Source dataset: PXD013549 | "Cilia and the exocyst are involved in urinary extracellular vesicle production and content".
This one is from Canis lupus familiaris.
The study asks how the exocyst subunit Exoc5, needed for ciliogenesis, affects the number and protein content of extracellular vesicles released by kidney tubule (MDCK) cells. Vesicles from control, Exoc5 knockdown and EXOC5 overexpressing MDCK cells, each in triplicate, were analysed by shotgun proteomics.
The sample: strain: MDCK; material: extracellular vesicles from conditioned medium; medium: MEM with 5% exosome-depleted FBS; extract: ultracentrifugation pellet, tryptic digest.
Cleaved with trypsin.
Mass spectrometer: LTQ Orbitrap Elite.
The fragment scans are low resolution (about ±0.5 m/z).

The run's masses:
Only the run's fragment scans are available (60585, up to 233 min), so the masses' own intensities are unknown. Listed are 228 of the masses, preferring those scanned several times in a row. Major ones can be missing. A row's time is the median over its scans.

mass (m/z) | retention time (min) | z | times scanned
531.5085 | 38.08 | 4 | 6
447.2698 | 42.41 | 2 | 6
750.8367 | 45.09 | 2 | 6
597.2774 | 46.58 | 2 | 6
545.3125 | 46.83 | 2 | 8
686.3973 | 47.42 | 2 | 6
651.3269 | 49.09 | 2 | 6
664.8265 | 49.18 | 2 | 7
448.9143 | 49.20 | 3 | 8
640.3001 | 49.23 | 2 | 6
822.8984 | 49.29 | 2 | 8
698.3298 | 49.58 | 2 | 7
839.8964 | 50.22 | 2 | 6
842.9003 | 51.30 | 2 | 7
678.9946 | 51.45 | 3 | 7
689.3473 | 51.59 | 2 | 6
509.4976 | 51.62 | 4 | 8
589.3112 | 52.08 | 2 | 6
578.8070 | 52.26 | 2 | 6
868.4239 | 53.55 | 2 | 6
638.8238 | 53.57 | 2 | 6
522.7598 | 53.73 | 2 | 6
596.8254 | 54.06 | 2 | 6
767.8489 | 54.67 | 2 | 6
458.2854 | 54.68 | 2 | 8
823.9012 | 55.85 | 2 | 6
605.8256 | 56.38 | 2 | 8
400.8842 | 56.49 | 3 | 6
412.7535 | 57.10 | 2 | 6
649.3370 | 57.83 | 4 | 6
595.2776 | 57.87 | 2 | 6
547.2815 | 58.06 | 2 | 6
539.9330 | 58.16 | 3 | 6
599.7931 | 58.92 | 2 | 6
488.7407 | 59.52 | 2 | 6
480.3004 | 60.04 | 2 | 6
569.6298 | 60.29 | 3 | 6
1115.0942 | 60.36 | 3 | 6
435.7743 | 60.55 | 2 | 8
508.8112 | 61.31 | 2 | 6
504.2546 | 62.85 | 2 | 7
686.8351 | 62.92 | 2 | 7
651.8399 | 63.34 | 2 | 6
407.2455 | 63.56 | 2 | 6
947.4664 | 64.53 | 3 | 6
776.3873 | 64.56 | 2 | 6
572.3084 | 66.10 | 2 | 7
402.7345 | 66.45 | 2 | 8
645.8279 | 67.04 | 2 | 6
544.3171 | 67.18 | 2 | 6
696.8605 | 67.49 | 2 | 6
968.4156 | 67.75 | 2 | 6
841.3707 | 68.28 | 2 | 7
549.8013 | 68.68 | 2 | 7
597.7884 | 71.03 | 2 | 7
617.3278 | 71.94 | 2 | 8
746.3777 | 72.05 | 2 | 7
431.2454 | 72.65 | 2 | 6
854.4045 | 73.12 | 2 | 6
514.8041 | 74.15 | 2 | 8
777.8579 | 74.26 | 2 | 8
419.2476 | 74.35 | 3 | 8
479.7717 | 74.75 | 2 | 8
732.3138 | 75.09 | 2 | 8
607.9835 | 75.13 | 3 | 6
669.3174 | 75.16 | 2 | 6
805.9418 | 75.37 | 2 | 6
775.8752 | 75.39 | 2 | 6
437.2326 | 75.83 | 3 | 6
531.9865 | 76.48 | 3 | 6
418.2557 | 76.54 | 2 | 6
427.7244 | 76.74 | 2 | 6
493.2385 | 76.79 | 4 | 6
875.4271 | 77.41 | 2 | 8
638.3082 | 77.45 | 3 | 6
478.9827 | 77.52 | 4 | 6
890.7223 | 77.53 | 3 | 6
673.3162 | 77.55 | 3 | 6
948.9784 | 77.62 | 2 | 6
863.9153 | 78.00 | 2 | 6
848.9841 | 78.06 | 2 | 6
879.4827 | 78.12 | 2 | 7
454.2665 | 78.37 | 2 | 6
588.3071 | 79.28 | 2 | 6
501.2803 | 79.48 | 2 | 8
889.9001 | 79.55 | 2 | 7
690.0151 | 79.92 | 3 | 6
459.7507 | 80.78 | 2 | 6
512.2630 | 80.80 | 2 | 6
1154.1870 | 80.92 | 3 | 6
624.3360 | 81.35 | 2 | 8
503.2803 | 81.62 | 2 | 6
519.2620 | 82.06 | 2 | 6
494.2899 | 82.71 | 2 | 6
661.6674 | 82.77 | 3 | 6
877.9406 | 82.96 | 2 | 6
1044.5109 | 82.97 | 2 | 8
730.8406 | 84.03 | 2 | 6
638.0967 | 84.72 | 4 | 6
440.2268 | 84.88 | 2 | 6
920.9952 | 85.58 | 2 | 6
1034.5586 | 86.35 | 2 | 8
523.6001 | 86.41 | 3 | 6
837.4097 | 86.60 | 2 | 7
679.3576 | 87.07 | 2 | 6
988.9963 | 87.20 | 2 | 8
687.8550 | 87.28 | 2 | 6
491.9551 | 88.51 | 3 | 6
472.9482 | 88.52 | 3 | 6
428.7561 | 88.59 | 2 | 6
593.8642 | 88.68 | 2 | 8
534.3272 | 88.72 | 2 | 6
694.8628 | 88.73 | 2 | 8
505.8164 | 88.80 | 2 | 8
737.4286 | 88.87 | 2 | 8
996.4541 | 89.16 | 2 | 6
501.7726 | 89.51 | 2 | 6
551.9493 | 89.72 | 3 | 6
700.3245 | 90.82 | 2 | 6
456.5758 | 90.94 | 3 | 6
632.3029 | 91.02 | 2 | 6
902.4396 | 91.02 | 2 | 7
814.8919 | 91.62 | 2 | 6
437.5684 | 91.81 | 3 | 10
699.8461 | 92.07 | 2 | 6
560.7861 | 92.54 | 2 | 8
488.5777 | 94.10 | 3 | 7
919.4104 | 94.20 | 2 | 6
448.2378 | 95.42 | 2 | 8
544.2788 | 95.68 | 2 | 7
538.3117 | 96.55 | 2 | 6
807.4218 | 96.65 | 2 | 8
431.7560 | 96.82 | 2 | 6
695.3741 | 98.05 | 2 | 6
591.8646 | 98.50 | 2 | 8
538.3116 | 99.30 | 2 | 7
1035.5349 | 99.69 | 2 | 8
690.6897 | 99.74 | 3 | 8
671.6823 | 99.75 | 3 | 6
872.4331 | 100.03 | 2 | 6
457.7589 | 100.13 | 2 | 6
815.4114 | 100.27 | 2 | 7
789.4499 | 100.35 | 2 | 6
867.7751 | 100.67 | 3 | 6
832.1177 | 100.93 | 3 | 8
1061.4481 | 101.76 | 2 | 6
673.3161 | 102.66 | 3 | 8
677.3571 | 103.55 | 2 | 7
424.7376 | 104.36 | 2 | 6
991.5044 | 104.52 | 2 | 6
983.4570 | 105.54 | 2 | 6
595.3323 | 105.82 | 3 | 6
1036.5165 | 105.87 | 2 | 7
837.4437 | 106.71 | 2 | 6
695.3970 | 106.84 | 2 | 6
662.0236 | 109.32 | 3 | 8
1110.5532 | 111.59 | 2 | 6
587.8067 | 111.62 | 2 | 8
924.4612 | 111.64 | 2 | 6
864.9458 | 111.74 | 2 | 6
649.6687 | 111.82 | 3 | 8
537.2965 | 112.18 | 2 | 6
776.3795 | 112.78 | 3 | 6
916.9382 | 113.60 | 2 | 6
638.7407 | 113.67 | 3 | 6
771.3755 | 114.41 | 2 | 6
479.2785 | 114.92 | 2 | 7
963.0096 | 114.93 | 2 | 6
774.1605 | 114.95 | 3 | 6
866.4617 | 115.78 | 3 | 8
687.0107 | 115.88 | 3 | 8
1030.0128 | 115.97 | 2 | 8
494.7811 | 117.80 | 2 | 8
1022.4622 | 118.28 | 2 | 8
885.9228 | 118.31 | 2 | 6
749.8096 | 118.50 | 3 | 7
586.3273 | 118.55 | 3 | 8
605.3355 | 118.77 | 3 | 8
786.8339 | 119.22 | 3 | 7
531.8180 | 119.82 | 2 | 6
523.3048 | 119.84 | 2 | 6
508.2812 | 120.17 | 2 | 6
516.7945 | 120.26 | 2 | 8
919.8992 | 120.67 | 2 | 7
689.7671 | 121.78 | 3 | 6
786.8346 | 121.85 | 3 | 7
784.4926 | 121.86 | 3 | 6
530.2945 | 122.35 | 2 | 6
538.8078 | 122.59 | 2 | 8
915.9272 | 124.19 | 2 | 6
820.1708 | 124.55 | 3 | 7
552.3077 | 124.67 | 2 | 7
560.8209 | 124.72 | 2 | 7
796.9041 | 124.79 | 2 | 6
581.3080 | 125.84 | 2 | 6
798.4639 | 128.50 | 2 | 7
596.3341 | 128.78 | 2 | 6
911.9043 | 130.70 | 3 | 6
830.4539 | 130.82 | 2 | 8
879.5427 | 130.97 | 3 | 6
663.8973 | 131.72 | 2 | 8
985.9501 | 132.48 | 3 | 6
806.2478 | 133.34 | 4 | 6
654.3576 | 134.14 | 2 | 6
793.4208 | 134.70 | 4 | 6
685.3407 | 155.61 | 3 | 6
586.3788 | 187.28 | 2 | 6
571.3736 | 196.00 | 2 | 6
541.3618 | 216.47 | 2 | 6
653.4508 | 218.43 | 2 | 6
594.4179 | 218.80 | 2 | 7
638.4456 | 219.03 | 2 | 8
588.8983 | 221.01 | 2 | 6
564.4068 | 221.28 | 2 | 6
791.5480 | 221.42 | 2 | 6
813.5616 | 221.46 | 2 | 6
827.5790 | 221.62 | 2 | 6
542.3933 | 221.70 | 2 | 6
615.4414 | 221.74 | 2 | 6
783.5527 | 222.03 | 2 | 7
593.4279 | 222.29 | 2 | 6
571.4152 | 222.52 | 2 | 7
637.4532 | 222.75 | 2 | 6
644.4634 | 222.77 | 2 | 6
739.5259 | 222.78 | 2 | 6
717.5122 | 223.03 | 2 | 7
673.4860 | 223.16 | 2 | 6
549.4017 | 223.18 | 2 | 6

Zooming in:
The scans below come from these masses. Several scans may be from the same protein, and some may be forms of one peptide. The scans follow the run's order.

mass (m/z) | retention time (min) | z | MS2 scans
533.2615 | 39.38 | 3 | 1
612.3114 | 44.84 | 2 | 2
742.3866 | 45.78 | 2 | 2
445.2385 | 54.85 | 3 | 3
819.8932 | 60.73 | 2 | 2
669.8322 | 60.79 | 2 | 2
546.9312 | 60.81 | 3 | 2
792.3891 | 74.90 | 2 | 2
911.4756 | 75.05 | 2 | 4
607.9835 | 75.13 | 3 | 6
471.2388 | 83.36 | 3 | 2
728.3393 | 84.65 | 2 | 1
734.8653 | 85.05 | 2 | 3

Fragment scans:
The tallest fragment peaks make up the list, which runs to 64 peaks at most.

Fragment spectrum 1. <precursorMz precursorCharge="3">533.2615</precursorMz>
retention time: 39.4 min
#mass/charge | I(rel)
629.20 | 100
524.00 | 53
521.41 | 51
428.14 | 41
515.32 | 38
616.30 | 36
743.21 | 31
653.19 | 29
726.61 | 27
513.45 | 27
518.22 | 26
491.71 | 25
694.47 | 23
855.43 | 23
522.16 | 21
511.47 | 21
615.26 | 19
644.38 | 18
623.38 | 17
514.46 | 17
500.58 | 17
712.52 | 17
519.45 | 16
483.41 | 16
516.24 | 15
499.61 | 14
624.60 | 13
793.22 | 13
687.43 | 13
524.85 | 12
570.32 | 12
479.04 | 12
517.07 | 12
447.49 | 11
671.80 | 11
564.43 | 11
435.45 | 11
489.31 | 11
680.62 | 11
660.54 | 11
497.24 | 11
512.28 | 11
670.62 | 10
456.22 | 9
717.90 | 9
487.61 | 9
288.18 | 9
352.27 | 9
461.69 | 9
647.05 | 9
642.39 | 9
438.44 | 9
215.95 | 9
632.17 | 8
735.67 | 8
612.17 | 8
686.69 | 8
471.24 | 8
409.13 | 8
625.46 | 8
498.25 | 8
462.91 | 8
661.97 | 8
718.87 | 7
Peak assignments: 616.30 -> y5, 687.43 -> y6 +A, 855.43 -> y8 +PA, 428.14 -> y8++, 615.26 -> b5, 456.22 -> b8++ +QPA, 491.71 -> b9++ +A, 661.97 -> y12-H2O++, 726.61 -> b13++ or y13-H2O++
Candidates:
* KEDLEQPAAPQEDK (high, 99%)
Source protein: Gamma-synuclein (SNCG, A0A8C0LYY3)

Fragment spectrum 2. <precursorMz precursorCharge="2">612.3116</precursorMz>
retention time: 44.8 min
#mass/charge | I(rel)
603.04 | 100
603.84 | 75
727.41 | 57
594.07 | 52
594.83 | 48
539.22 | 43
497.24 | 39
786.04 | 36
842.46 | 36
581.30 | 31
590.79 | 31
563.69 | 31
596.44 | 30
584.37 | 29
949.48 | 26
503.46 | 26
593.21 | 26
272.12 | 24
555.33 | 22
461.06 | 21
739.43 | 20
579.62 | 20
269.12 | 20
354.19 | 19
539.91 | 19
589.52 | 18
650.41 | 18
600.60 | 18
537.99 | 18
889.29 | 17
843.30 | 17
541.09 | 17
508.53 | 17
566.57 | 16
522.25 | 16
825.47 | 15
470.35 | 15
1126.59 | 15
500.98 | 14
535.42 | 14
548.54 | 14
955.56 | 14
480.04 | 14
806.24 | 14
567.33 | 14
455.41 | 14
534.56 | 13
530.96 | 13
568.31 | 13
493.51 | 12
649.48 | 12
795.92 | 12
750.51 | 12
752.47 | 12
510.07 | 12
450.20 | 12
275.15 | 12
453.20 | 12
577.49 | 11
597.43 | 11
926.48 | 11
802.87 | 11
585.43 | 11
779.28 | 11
Peak assignments: 275.15 -> y2 +KK, 727.41 -> y6, 842.46 -> y7 +D, 955.56 -> y8 +L, 535.42 -> y9++ +N, 1126.59 -> y10 +G, 563.69 -> y10++, 269.12 -> b3 +PGN, 497.24 -> b5 +LD, 949.48 -> b9, 539.22 -> b10++ +K, 593.21 -> b6-H2O, 354.19 -> a4, 603.04 -> parent-H2O++, 843.30 -> y7 isotope
Candidates:
* PGNLDNNSHKK (high, 99%)
Source protein: Milk fat globule EGF and factor V/VIII domain containing (A0A8C0PTI4)

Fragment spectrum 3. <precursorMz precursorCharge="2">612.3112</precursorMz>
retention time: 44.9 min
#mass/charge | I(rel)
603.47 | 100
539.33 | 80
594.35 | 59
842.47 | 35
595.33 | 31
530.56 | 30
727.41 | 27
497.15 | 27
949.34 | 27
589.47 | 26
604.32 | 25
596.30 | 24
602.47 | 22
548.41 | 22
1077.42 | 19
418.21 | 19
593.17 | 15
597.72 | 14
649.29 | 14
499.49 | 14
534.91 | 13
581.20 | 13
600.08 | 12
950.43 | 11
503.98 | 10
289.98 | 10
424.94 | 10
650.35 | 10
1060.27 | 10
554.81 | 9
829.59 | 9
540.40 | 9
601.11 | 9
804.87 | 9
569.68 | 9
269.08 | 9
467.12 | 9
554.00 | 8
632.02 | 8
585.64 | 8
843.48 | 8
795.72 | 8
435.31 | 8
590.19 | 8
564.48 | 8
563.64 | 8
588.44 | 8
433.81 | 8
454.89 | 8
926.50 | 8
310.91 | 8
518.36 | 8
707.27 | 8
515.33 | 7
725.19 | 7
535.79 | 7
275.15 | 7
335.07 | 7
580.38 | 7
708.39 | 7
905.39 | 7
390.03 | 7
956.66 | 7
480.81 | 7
Same precursor as scan 2 and at about the same time. Recurring here: scan 2's b3, b5, b9, b10++, y2, y6 and y7.
Peak assignments: 275.15 -> y2 +KK, 499.49 -> y4 +SH, 727.41 -> y6 +NN, 842.47 -> y7 +D, 269.08 -> b3 +PGN, 497.15 -> b5 +LD, 725.19 -> b7 +NN, 949.34 -> b9 +SH, 1077.42 -> b10 +K, 539.33 -> b10++, 593.17 -> b6-H2O, 707.27 -> b7-H2O, 603.47 -> parent-H2O++, 843.48 -> y7 isotope, 950.43 -> b9 isotope
Candidates:
* PGNLDNNSHKK (high, 99%)
Source protein: Milk fat globule EGF and factor V/VIII domain containing (A0A8C0PTI4)

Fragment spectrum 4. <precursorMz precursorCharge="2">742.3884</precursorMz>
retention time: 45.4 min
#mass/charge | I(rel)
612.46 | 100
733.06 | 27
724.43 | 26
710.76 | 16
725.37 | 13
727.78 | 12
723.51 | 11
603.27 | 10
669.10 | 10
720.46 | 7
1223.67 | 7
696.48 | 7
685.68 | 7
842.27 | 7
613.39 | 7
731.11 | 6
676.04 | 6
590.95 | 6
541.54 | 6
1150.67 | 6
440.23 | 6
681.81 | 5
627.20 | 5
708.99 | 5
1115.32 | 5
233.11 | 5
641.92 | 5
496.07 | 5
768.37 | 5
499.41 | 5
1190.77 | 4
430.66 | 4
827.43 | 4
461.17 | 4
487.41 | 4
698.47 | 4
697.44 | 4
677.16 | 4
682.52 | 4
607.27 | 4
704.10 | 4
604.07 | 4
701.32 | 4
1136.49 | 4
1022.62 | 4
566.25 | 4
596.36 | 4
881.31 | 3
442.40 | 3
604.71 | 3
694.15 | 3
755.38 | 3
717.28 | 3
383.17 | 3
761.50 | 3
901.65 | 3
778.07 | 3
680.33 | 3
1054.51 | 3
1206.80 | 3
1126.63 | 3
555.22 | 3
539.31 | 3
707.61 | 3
Peak assignments: 499.41 -> y4, 1126.63 -> y10, 1223.67 -> y11 +P, 612.46 -> y11++, 603.27 -> y11-H2O++, 1054.51 -> b10-H2O, 233.11 -> a2, 733.06 -> parent-H2O++
Candidates:
* IFPGNLDNNSHKK (high, 99%)
Source protein: Milk fat globule EGF and factor V/VIII domain containing (A0A8C0PTI4)

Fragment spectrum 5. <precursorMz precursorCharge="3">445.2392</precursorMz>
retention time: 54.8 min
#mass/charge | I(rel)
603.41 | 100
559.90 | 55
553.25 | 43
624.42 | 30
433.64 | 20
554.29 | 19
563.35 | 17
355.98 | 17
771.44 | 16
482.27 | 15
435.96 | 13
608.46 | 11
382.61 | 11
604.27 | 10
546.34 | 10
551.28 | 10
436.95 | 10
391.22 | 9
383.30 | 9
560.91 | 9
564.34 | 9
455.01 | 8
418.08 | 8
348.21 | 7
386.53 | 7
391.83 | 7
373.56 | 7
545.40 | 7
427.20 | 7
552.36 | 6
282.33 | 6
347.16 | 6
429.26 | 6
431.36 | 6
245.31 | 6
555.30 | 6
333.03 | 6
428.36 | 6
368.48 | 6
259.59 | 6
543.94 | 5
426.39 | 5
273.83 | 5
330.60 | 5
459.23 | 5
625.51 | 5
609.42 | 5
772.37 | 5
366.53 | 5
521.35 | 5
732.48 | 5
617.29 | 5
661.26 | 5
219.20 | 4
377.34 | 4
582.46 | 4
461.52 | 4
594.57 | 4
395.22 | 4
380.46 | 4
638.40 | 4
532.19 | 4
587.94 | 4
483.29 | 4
Peak assignments: 395.22 -> y3 +YGR, 482.27 -> y4 +S, 553.25 -> y5 +A, 624.42 -> y6 +A, 771.44 -> y7 +F, 559.90 -> y10++ +PLH, 603.41 -> y11++ +S, 426.39 -> b4, 563.35 -> b5 +H, 355.98 -> b6++ +F, 391.22 -> b7++ +A, 546.34 -> b5-NH3, 483.29 -> y4 isotope, 554.29 -> y5 isotope, 564.34 -> b5 isotope, 625.51 -> y6 isotope, 772.37 -> y7 isotope
Candidates:
* KSPLHFAASYGR (high, 99%)
Source protein: Transient receptor potential cation channel subfamily A member 1 (TRPA1, A0A8C0MMB3)

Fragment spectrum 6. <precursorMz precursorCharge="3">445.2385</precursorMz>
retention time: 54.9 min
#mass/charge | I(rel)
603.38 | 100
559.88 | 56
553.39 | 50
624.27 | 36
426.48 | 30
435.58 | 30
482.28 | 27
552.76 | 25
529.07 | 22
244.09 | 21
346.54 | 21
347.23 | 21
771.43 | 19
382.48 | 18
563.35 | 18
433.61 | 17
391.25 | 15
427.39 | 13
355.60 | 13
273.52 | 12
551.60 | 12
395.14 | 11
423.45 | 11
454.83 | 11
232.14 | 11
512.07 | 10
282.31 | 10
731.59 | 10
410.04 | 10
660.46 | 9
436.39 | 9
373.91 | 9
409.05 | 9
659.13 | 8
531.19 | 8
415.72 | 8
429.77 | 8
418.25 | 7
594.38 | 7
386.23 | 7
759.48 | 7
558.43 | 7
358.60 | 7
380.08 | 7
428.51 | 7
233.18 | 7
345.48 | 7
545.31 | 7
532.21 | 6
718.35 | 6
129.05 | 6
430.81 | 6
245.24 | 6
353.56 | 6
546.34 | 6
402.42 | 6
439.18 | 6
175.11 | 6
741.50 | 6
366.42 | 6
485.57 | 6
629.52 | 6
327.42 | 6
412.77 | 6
The same precursor as scan 5 and at about the same time. Shared peaks include that scan's b7++, y3, y4, y5, y6, y7, y10++ and y11++.
Peak assignments: 175.11 -> y1 +R, 232.14 -> y2 +G, 395.14 -> y3 +Y, 482.28 -> y4 +S, 553.39 -> y5 +A, 624.27 -> y6 +A, 771.43 -> y7 +F, 386.23 -> y7++, 454.83 -> y8++ +H, 559.88 -> y10++ +PL, 603.38 -> y11++ +S, 563.35 -> b5, 282.31 -> b5++, 355.60 -> b6++ +F, 391.25 -> b7++ +A, 545.31 -> b5-H2O, 382.48 -> b7-H2O++, 426.48 -> b4 or b8++
Candidates:
* KSPLHFAASYGR (high, 99%)
Source protein: Transient receptor potential cation channel subfamily A member 1 (TRPA1, A0A8C0MMB3)

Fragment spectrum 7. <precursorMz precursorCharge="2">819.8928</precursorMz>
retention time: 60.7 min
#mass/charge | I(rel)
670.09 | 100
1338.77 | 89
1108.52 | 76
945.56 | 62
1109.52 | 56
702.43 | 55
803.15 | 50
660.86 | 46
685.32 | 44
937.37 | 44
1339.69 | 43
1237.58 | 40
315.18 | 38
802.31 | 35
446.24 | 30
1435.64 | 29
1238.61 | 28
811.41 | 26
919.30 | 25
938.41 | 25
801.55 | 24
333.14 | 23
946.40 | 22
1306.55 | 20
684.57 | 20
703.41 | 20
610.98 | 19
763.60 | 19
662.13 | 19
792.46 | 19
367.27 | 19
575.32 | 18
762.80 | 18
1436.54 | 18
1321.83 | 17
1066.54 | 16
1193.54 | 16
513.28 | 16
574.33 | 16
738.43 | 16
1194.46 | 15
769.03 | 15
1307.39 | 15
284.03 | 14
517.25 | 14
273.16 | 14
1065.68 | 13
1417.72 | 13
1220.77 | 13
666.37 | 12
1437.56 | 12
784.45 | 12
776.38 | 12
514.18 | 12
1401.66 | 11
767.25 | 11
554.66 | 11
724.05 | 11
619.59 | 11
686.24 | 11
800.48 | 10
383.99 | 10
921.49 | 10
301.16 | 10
Peak assignments: 333.14 -> y3 +EGK, 446.24 -> y4 +I, 517.25 -> y5 +A, 574.33 -> y6 +G, 702.43 -> y7 +Q, 945.56 -> y9 +KD, 1108.52 -> y10 +Y, 1237.58 -> y11 +E, 1338.77 -> y12 +T, 670.09 -> y12++, 762.80 -> y13++ +W, 301.16 -> b2 +NW, 937.37 -> b7, 1193.54 -> b10 +QGA, 1306.55 -> b11 +I, 1435.64 -> b12 +E, 315.18 -> y3-H2O, 685.32 -> y7-NH3, 284.03 -> b2-NH3, 513.28 -> b4-H2O, 919.30 -> b7-H2O, 273.16 -> a2, 686.24 -> y7-NH3 isotope, 703.41 -> y7 isotope, 938.41 -> b7 isotope, 946.40 -> y9 isotope, 1109.52 -> y10 isotope, 1194.46 -> b10 isotope, 1238.61 -> y11 isotope, 1307.39 -> b11 isotope, 1339.69 -> y12 isotope, 1436.54 -> b12 isotope
Candidates:
* NWTEYKDQGAIEGK (high, 99%)
Source protein: Milk fat globule EGF and factor V/VIII domain containing (A0A8C0PTI4)

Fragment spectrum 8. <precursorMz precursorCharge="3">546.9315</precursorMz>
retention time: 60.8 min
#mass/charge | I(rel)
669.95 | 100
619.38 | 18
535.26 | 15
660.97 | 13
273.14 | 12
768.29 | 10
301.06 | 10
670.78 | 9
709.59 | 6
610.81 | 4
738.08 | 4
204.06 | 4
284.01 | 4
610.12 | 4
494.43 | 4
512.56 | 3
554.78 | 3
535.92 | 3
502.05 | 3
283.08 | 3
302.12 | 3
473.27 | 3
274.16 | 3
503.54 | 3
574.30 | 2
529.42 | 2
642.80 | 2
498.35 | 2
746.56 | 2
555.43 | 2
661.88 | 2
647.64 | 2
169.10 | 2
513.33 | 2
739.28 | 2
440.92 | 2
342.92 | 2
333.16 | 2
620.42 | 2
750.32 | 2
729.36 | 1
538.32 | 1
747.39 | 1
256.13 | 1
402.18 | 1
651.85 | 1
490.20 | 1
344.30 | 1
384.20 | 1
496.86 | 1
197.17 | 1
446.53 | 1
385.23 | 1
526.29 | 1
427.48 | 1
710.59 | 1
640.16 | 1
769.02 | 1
Same neutral mass as scan 7, in a different charge state and at about the same time. Recurring here: that scan's b2, y6 and y12++.
Peak assignments: 204.06 -> y2 +GK, 574.30 -> y6, 473.27 -> y9++ +KDQ, 554.78 -> y10++ +Y, 619.38 -> y11++ +E, 669.95 -> y12++ +T, 301.06 -> b2 +NW, 660.97 -> y12-H2O++, 283.08 -> b2-H2O, 284.01 -> b2-NH3, 273.14 -> a2
Candidates:
* NWTEYKDQGAIEGK (high, 99%)
Source protein: Milk fat globule EGF and factor V/VIII domain containing (A0A8C0PTI4)

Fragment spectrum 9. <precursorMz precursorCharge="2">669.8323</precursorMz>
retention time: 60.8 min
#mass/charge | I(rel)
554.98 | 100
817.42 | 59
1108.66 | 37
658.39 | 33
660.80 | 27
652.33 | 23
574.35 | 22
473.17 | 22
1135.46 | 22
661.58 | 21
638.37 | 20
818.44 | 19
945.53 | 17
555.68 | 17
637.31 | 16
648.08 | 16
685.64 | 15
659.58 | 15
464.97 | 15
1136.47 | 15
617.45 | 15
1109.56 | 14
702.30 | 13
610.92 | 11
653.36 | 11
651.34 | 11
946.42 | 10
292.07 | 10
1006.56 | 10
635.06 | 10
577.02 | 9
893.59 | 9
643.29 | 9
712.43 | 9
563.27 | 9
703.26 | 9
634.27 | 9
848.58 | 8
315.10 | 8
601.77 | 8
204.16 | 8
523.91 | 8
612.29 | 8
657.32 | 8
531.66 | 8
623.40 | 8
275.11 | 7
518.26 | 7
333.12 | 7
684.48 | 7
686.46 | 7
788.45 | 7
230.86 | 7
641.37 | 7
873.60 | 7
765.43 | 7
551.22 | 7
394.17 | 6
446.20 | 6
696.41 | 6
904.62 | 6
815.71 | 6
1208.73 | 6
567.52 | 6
Against scan 7, the neutral mass is about 300.12 Da lighter. The peaks in common include scan 7's y3, y4, y6, y7, y9 and y10. Shifted by that mass: scan 7's b7 to 637.31 (b5 here), b11 to 1006.56 (b9 here), b12 to 1135.46 (b10 here).
Peak assignments: 204.16 -> y2 +GK, 333.12 -> y3 +E, 446.20 -> y4 +I, 574.35 -> y6 +GA, 702.30 -> y7 +Q, 817.42 -> y8 +D, 945.53 -> y9 +K, 1108.66 -> y10 +Y, 554.98 -> y10++, 394.17 -> b3 +TEY, 637.31 -> b5 +KD, 765.43 -> b6 +Q, 1006.56 -> b9 +GAI, 1135.46 -> b10 +E, 315.10 -> y3-H2O, 684.48 -> y7-H2O, 660.80 -> parent-H2O++, 818.44 -> y8 isotope, 946.42 -> y9 isotope, 1109.56 -> y10 isotope, 1136.47 -> b10 isotope
Candidates:
* TEYKDQGAIEGK (high, 99%)
Source protein: Milk fat globule EGF and factor V/VIII domain containing (A0A8C0PTI4)

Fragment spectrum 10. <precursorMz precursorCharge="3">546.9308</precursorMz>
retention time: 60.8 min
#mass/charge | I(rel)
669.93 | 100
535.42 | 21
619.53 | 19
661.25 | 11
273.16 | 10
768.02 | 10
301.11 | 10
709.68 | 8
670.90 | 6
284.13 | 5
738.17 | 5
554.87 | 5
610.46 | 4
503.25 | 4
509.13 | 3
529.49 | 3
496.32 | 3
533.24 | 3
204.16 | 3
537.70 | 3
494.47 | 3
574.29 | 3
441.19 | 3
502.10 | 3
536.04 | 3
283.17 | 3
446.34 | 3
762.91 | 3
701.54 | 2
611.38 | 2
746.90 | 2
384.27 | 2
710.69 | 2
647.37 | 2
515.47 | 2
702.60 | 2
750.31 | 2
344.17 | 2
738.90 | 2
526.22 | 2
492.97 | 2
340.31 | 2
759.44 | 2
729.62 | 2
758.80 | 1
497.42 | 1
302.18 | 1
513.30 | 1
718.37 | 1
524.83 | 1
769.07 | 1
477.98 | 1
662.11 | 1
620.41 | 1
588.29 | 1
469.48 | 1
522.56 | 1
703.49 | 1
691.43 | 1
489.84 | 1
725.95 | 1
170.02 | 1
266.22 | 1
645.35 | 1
Same neutral mass as scan 7, in a different charge state and at about the same time. The peaks in common include that scan's b2, y4, y6, y12++ and y13++.
Peak assignments: 204.16 -> y2 +GK, 446.34 -> y4 +IE, 574.29 -> y6 +GA, 554.87 -> y10++, 619.53 -> y11++ +E, 669.93 -> y12++ +T, 762.91 -> y13++ +W, 301.11 -> b2 +NW, 533.24 -> b8++, 746.90 -> b13++, 283.17 -> b2-H2O, 284.13 -> b2-NH3, 273.16 -> a2, 661.25 -> y12-H2O++ or y12-NH3++, 709.68 -> b12-H2O++ or b12-NH3++
Candidates:
* NWTEYKDQGAIEGK (high, 99%)
Source protein: Milk fat globule EGF and factor V/VIII domain containing (A0A8C0PTI4)

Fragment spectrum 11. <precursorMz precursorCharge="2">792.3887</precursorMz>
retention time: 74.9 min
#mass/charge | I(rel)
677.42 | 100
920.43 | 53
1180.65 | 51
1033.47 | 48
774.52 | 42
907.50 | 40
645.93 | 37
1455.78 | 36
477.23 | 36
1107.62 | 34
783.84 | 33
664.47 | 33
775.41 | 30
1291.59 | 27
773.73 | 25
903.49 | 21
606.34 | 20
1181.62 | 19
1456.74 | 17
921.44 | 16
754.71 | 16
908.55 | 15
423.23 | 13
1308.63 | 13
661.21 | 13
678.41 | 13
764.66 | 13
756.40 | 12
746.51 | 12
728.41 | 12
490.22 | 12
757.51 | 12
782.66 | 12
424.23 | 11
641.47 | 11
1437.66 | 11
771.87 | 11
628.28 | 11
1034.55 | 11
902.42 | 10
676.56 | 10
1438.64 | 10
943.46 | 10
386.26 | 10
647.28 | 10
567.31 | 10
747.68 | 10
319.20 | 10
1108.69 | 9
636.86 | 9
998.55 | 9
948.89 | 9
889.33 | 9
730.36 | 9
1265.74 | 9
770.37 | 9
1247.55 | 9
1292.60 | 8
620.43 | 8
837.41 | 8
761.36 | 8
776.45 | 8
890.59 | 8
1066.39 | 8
Peak assignments: 319.20 -> y3 +GDK, 477.23 -> y5 +GT, 606.34 -> y6 +E, 677.42 -> y7 +A, 920.43 -> y9 +QD, 1033.47 -> y10 +I, 1180.65 -> y11 +F, 1308.63 -> y12 +Q, 1455.78 -> y13 +F, 728.41 -> y13++, 664.47 -> b5, 907.50 -> b7 +QD, 1107.62 -> b9 +AE, 1265.74 -> b11 +GT, 1437.66 -> b13 +GD, 902.42 -> y9-H2O, 1291.59 -> y12-NH3, 386.26 -> b3-H2O, 774.52 -> b6-H2O, 890.59 -> b7-NH3, 783.84 -> parent-H2O++, 678.41 -> y7 isotope, 908.55 -> b7 isotope, 921.44 -> y9 isotope, 1034.55 -> y10 isotope, 1108.69 -> b9 isotope, 1181.62 -> y11 isotope, 1292.60 -> y12-NH3 isotope, 1438.64 -> b13 isotope, 1456.74 -> y13 isotope
Candidates:
* KFQFIQDAEGTGDK (high, 99%)
Source protein: Milk fat globule EGF and factor V/VIII domain containing (A0A8C0PTI4)

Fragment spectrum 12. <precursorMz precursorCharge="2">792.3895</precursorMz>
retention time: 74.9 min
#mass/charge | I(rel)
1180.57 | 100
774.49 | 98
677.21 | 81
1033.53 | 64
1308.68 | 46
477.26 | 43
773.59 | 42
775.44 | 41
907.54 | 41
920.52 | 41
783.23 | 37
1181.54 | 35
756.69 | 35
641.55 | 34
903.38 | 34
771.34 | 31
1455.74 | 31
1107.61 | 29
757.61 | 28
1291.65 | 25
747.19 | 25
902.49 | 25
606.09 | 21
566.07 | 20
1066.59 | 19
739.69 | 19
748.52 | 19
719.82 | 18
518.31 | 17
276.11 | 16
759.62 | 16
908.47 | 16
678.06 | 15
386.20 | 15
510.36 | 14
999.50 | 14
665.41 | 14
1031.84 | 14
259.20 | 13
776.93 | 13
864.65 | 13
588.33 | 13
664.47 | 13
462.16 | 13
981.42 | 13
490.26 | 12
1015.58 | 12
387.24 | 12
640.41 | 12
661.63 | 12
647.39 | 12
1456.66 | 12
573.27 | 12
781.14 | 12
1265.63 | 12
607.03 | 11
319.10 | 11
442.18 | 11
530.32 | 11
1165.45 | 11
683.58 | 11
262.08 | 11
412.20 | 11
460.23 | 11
Same precursor as scan 11 and at about the same time. Recurring here: scan 11's y3, y5, y7, y9, y10, y11, y12 and y13.
Peak assignments: 262.08 -> y2 +DK, 319.10 -> y3 +G, 477.26 -> y5 +GT, 677.21 -> y7 +AE, 920.52 -> y9 +QD, 1033.53 -> y10 +I, 1180.57 -> y11 +F, 1308.68 -> y12 +Q, 1455.74 -> y13 +F, 276.11 -> b2 +KF, 664.47 -> b5 +QFI, 907.54 -> b7 +QD, 1107.61 -> b9 +AE, 1265.63 -> b11 +GT, 460.23 -> y5-NH3, 588.33 -> y6-H2O, 903.38 -> y9-NH3, 1291.65 -> y12-NH3, 259.20 -> b2-NH3, 386.20 -> b3-H2O, 647.39 -> b5-NH3, 774.49 -> b6-H2O, 783.23 -> parent-H2O++, 678.06 -> y7 isotope, 775.44 -> b6-H2O isotope, 908.47 -> b7 isotope, 1181.54 -> y11 isotope, 1456.66 -> y13 isotope
Candidates:
* KFQFIQDAEGTGDK (high, 99%)
Source protein: Milk fat globule EGF and factor V/VIII domain containing (A0A8C0PTI4)

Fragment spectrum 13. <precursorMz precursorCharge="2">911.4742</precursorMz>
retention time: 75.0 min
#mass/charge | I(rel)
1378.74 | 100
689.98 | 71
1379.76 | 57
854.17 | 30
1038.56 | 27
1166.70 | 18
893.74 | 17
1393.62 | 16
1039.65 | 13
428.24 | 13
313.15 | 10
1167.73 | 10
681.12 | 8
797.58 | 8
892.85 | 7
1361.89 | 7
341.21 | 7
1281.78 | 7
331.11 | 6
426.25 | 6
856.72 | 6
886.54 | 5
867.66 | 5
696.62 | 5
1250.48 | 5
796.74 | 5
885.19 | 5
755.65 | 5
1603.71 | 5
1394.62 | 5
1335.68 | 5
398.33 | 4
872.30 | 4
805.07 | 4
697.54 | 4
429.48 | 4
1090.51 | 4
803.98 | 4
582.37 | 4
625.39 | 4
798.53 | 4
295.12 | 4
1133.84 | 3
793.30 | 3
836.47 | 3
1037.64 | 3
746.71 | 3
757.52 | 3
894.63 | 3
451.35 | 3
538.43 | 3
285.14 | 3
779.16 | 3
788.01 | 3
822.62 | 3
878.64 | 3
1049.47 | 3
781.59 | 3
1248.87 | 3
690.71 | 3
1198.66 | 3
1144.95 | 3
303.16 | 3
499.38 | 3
Peak assignments: 451.35 -> y3 +IYR, 538.43 -> y4 +S, 625.39 -> y5 +S, 797.58 -> y7 +TA, 1038.56 -> y9 +QI, 1166.70 -> y10 +K, 1281.78 -> y11 +D, 1378.74 -> y12 +P, 689.98 -> y12++, 854.17 -> y15++ +NTI, 331.11 -> b3 +DNT, 1361.89 -> y12-NH3, 681.12 -> y12-H2O++, 313.15 -> b3-H2O, 426.25 -> b4-H2O, 303.16 -> a3, 798.53 -> y7 isotope, 1039.65 -> y9 isotope, 1167.73 -> y10 isotope, 1379.76 -> y12 isotope
Candidates:
* DNTIPDKQITASSIYR (high, 99%)
Source protein: Milk fat globule EGF and factor V/VIII domain containing (A0A8C0PTI4)

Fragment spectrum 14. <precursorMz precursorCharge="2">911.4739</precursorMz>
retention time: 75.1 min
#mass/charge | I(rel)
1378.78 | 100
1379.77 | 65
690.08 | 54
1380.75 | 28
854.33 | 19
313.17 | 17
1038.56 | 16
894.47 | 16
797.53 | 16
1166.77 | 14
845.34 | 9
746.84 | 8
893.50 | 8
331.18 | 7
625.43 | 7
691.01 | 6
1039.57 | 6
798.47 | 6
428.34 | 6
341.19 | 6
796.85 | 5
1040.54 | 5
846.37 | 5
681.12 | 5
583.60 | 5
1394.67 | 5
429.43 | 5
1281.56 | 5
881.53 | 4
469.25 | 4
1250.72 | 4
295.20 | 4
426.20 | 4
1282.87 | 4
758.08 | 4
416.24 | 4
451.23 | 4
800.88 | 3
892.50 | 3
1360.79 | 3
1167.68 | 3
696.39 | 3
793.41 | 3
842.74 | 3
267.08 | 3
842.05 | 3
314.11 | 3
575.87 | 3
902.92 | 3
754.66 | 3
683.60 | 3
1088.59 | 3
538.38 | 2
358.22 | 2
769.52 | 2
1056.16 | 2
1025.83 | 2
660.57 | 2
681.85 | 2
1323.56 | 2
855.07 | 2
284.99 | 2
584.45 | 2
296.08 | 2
The same precursor as scan 13 and at about the same time. The peaks in common include scan 13's y4, y5, y7, y9, y10, y12, y12++ and y15++.
Peak assignments: 451.23 -> y3 +IYR, 538.38 -> y4 +S, 625.43 -> y5 +S, 696.39 -> y6 +A, 797.53 -> y7 +T, 1038.56 -> y9 +QI, 1166.77 -> y10 +K, 1378.78 -> y12 +PD, 690.08 -> y12++, 854.33 -> y15++ +NTI, 331.18 -> b3 +DNT, 892.50 -> y8-H2O, 893.50 -> y8-NH3, 1360.79 -> y12-H2O, 313.17 -> b3-H2O, 426.20 -> b4-H2O, 894.47 -> b8-H2O, 416.24 -> a4, 798.47 -> y7 isotope, 1039.57 -> y9 isotope, 1167.68 -> y10 isotope, 1379.77 -> y12 isotope
Candidates:
* DNTIPDKQITASSIYR (high, 99%)
Source protein: Milk fat globule EGF and factor V/VIII domain containing (A0A8C0PTI4)

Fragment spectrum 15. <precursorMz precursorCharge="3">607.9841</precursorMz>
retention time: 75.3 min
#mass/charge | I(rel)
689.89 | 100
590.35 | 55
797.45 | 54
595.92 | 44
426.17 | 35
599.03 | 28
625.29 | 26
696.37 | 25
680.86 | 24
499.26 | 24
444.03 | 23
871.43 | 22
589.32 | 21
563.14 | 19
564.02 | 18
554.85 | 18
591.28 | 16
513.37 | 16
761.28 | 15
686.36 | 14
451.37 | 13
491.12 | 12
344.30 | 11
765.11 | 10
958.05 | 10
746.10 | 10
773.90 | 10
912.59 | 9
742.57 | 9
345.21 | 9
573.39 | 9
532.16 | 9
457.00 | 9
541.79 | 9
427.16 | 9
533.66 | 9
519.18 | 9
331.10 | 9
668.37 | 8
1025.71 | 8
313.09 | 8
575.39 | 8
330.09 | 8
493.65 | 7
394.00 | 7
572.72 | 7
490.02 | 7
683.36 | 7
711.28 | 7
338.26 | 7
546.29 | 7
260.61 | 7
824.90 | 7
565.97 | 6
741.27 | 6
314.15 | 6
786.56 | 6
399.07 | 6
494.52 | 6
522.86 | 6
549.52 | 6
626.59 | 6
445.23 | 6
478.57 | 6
The same neutral mass as scan 14, in a different charge state and at about the same time. Recurring here: that scan's b3, y3, y5, y6, y7 and y12++.
Peak assignments: 338.26 -> y2 +YR, 451.37 -> y3 +I, 625.29 -> y5 +SS, 696.37 -> y6 +A, 797.45 -> y7 +T, 689.89 -> y12++, 331.10 -> b3 +DNT, 912.59 -> b8, 457.00 -> b8++, 513.37 -> b9++ +I, 686.36 -> b13++, 426.17 -> b4-H2O, 554.85 -> b10-H2O++, 590.35 -> b11-H2O++, 313.09 -> b3-H2O or y5++
Candidates:
* DNTIPDKQITASSIYR (high, 99%)
Source protein: Milk fat globule EGF and factor V/VIII domain containing (A0A8C0PTI4)

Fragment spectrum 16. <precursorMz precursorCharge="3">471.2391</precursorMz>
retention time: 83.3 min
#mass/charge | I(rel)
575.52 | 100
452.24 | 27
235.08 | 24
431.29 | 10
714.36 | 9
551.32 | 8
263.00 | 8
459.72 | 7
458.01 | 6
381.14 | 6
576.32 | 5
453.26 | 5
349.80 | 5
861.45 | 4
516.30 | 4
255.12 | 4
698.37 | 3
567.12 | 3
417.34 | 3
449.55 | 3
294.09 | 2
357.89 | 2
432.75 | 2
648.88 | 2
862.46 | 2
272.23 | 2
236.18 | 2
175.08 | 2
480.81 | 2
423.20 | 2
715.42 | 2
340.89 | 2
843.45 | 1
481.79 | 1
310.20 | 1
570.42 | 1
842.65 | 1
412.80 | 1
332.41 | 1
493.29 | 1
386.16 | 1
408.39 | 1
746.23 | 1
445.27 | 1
Peak assignments: 381.14 -> y3 +AYK, 452.24 -> y4 +A, 551.32 -> y5 +V, 714.36 -> y6 +Y, 357.89 -> y6++, 575.52 -> y10++, 648.88 -> y11++ +F, 263.00 -> b2 +DF, 698.37 -> b6, 349.80 -> b6++, 861.45 -> b7 +Y, 431.29 -> b7++, 516.30 -> b9++ +VA, 235.08 -> a2, 453.26 -> y4 isotope, 715.42 -> y6 isotope, 862.46 -> b7 isotope
Candidates:
* DFGHIQYVAAYK (high, 99%)
Source protein: Milk fat globule EGF and factor V/VIII domain containing (A0A8C0PTI4)

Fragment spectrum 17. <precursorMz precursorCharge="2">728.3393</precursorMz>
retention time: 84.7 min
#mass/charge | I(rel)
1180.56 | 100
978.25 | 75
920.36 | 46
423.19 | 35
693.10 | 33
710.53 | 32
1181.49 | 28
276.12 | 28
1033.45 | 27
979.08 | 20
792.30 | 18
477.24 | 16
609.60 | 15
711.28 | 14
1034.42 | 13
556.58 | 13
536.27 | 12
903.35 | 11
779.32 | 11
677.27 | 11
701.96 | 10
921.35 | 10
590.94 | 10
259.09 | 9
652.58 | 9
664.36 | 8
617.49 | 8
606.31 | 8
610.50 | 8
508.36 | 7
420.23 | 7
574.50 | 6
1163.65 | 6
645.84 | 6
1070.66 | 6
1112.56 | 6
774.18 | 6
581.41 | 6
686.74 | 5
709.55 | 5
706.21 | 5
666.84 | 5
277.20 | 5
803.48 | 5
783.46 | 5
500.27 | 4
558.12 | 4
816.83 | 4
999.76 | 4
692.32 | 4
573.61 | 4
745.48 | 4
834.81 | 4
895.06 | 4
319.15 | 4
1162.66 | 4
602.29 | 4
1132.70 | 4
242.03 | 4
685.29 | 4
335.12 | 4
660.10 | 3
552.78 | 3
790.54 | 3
Relative to scan 11, the neutral mass is about 128.10 Da lighter. Recurring here: scan 11's y3, y5, y6, y7, y9, y10 and y11. Shifted by that mass: that scan's b5 to 536.27 (b4 here), b7 to 779.32 (b6 here).
Peak assignments: 319.15 -> y3 +GDK, 420.23 -> y4 +T, 477.24 -> y5 +G, 606.31 -> y6 +E, 677.27 -> y7 +A, 792.30 -> y8 +D, 920.36 -> y9 +Q, 1033.45 -> y10 +I, 1180.56 -> y11 +F, 590.94 -> y11++, 276.12 -> b2 +FQ, 423.19 -> b3 +F, 536.27 -> b4 +I, 664.36 -> b5 +Q, 779.32 -> b6 +D, 903.35 -> y9-NH3, 259.09 -> b2-NH3, 921.35 -> y9 isotope, 1034.42 -> y10 isotope, 1181.49 -> y11 isotope
Candidates:
* FQFIQDAEGTGDK (high, 99%)
Source protein: Milk fat globule EGF and factor V/VIII domain containing (A0A8C0PTI4)

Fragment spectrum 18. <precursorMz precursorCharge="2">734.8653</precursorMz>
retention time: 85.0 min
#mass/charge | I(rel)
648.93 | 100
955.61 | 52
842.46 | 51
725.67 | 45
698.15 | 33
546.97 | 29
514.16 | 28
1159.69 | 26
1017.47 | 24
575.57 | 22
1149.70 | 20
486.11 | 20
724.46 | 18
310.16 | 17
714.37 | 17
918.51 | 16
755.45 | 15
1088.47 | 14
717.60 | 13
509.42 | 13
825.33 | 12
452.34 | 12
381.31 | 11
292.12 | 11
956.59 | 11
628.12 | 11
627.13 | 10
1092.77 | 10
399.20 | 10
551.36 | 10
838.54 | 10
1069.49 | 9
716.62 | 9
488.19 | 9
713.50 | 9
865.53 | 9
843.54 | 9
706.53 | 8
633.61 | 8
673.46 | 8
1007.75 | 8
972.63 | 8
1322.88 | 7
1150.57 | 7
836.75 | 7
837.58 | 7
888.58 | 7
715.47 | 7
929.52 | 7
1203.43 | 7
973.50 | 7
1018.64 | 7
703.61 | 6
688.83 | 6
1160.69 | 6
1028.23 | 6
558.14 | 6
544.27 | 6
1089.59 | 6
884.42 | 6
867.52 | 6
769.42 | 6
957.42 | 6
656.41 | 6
Against scan 16, this peptide measures about 57.02 Da heavier. Recurring here: that scan's y3, y4, y5, y6, y10++ and y11++. Moved by the same mass: scan 16's b6 to 755.45, b7 to 918.51.
Peak assignments: 310.16 -> y2 +YK, 381.31 -> y3 +A, 452.34 -> y4 +A, 551.36 -> y5 +V, 714.37 -> y6 +Y, 842.46 -> y7 +Q, 955.61 -> y8 +I, 1092.77 -> y9 +H, 546.97 -> y9++, 1149.70 -> y10 +G, 575.57 -> y10++, 648.93 -> y11++ +F, 514.16 -> b4, 627.13 -> b5 +I, 755.45 -> b6 +Q, 918.51 -> b7 +Y, 1017.47 -> b8 +V, 509.42 -> b8++, 1088.47 -> b9 +A, 1159.69 -> b10 +A, 1322.88 -> b11 +Y, 292.12 -> a2, 725.67 -> parent-H2O++, 715.47 -> y6 isotope, 843.54 -> y7 isotope, 956.59 -> y8 isotope, 1018.64 -> b8 isotope, 1089.59 -> b9 isotope, 1150.57 -> y10 isotope, 1160.69 -> b10 isotope
Candidates:
* (+57.02)-DFGHIQYVAAYK (medium, 80%)
* D(+57.02)FGHIQYVAAYK (very low, 10%)
Source protein: Milk fat globule EGF and factor V/VIII domain containing (A0A8C0PTI4)

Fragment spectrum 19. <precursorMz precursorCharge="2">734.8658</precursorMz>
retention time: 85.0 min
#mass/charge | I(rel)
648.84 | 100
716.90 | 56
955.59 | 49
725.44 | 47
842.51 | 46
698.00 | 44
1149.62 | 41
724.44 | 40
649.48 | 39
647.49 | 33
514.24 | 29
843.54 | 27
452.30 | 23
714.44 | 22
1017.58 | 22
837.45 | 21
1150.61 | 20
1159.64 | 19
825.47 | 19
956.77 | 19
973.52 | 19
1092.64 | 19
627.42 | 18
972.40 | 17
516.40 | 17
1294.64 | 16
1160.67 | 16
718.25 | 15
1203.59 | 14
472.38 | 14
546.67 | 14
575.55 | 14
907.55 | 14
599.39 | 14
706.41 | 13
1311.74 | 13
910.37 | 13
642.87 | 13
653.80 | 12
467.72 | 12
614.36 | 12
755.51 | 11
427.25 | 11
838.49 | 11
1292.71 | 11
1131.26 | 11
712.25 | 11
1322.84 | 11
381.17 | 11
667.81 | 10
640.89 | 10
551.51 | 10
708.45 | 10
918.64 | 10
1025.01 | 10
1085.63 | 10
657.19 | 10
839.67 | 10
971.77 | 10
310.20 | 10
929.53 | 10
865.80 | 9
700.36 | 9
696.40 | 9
Relative to scan 16, the neutral mass is about 57.02 Da heavier. Recurring here: scan 16's y3, y4, y5, y6, y10++ and y11++. Shifted by that mass: scan 16's b6 to 755.51.
Peak assignments: 310.20 -> y2 +YK, 381.17 -> y3 +A, 452.30 -> y4 +A, 551.51 -> y5 +V, 714.44 -> y6 +Y, 842.51 -> y7 +Q, 955.59 -> y8 +I, 1092.64 -> y9 +H, 1149.62 -> y10 +G, 575.55 -> y10++, 648.84 -> y11++ +F, 514.24 -> b4, 627.42 -> b5 +I, 755.51 -> b6 +Q, 1017.58 -> b8 +YV, 1159.64 -> b10 +AA, 825.47 -> y7-NH3, 599.39 -> a5, 1294.64 -> a11, 725.44 -> parent-H2O++, 843.54 -> y7 isotope, 956.77 -> y8 isotope, 1150.61 -> y10 isotope, 1160.67 -> b10 isotope
Candidates:
* (+57.02)-DFGHIQYVAAYK (medium, 70%)
* D(+57.02)FGHIQYVAAYK (very low, 15%)
Source protein: Milk fat globule EGF and factor V/VIII domain containing (A0A8C0PTI4)

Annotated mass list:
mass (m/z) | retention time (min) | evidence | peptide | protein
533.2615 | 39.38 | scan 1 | KEDLEQPAAPQEDK | SNCG
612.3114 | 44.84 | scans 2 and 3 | PGNLDNNSHKK | Milk fat globule EGF and factor V/VIII domain containing (A0A8C0PTI4)
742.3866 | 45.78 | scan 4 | IFPGNLDNNSHKK | Milk fat globule EGF and factor V/VIII domain containing (A0A8C0PTI4)
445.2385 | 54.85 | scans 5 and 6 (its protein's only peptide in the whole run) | KSPLHFAASYGR | TRPA1 (rests on one peptide)
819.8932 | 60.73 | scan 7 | NWTEYKDQGAIEGK | Milk fat globule EGF and factor V/VIII domain containing (A0A8C0PTI4)
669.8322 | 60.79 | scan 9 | TEYKDQGAIEGK | Milk fat globule EGF and factor V/VIII domain containing (A0A8C0PTI4)
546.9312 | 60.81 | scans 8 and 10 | NWTEYKDQGAIEGK | Milk fat globule EGF and factor V/VIII domain containing (A0A8C0PTI4)
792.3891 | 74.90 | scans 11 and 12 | KFQFIQDAEGTGDK | Milk fat globule EGF and factor V/VIII domain containing (A0A8C0PTI4)
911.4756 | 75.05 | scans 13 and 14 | DNTIPDKQITASSIYR | Milk fat globule EGF and factor V/VIII domain containing (A0A8C0PTI4)
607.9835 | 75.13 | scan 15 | DNTIPDKQITASSIYR | Milk fat globule EGF and factor V/VIII domain containing (A0A8C0PTI4)
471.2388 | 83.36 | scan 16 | DFGHIQYVAAYK | Milk fat globule EGF and factor V/VIII domain containing (A0A8C0PTI4)
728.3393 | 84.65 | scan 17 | FQFIQDAEGTGDK | Milk fat globule EGF and factor V/VIII domain containing (A0A8C0PTI4)
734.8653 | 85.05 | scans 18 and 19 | (+57.02)-DFGHIQYVAAYK (site uncertain) | Milk fat globule EGF and factor V/VIII domain containing (A0A8C0PTI4)

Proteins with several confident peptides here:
- Scans 2, 3, 4, 7, 8, 9, 10, 11, 12, 13, 14, 15, 16, 17, 18 and 19: 8 peptides of Milk fat globule EGF and factor V/VIII domain containing (A0A8C0PTI4). These scans cover residues 197-210, 268-283, 339-350 and 359-385 of its 417 residues.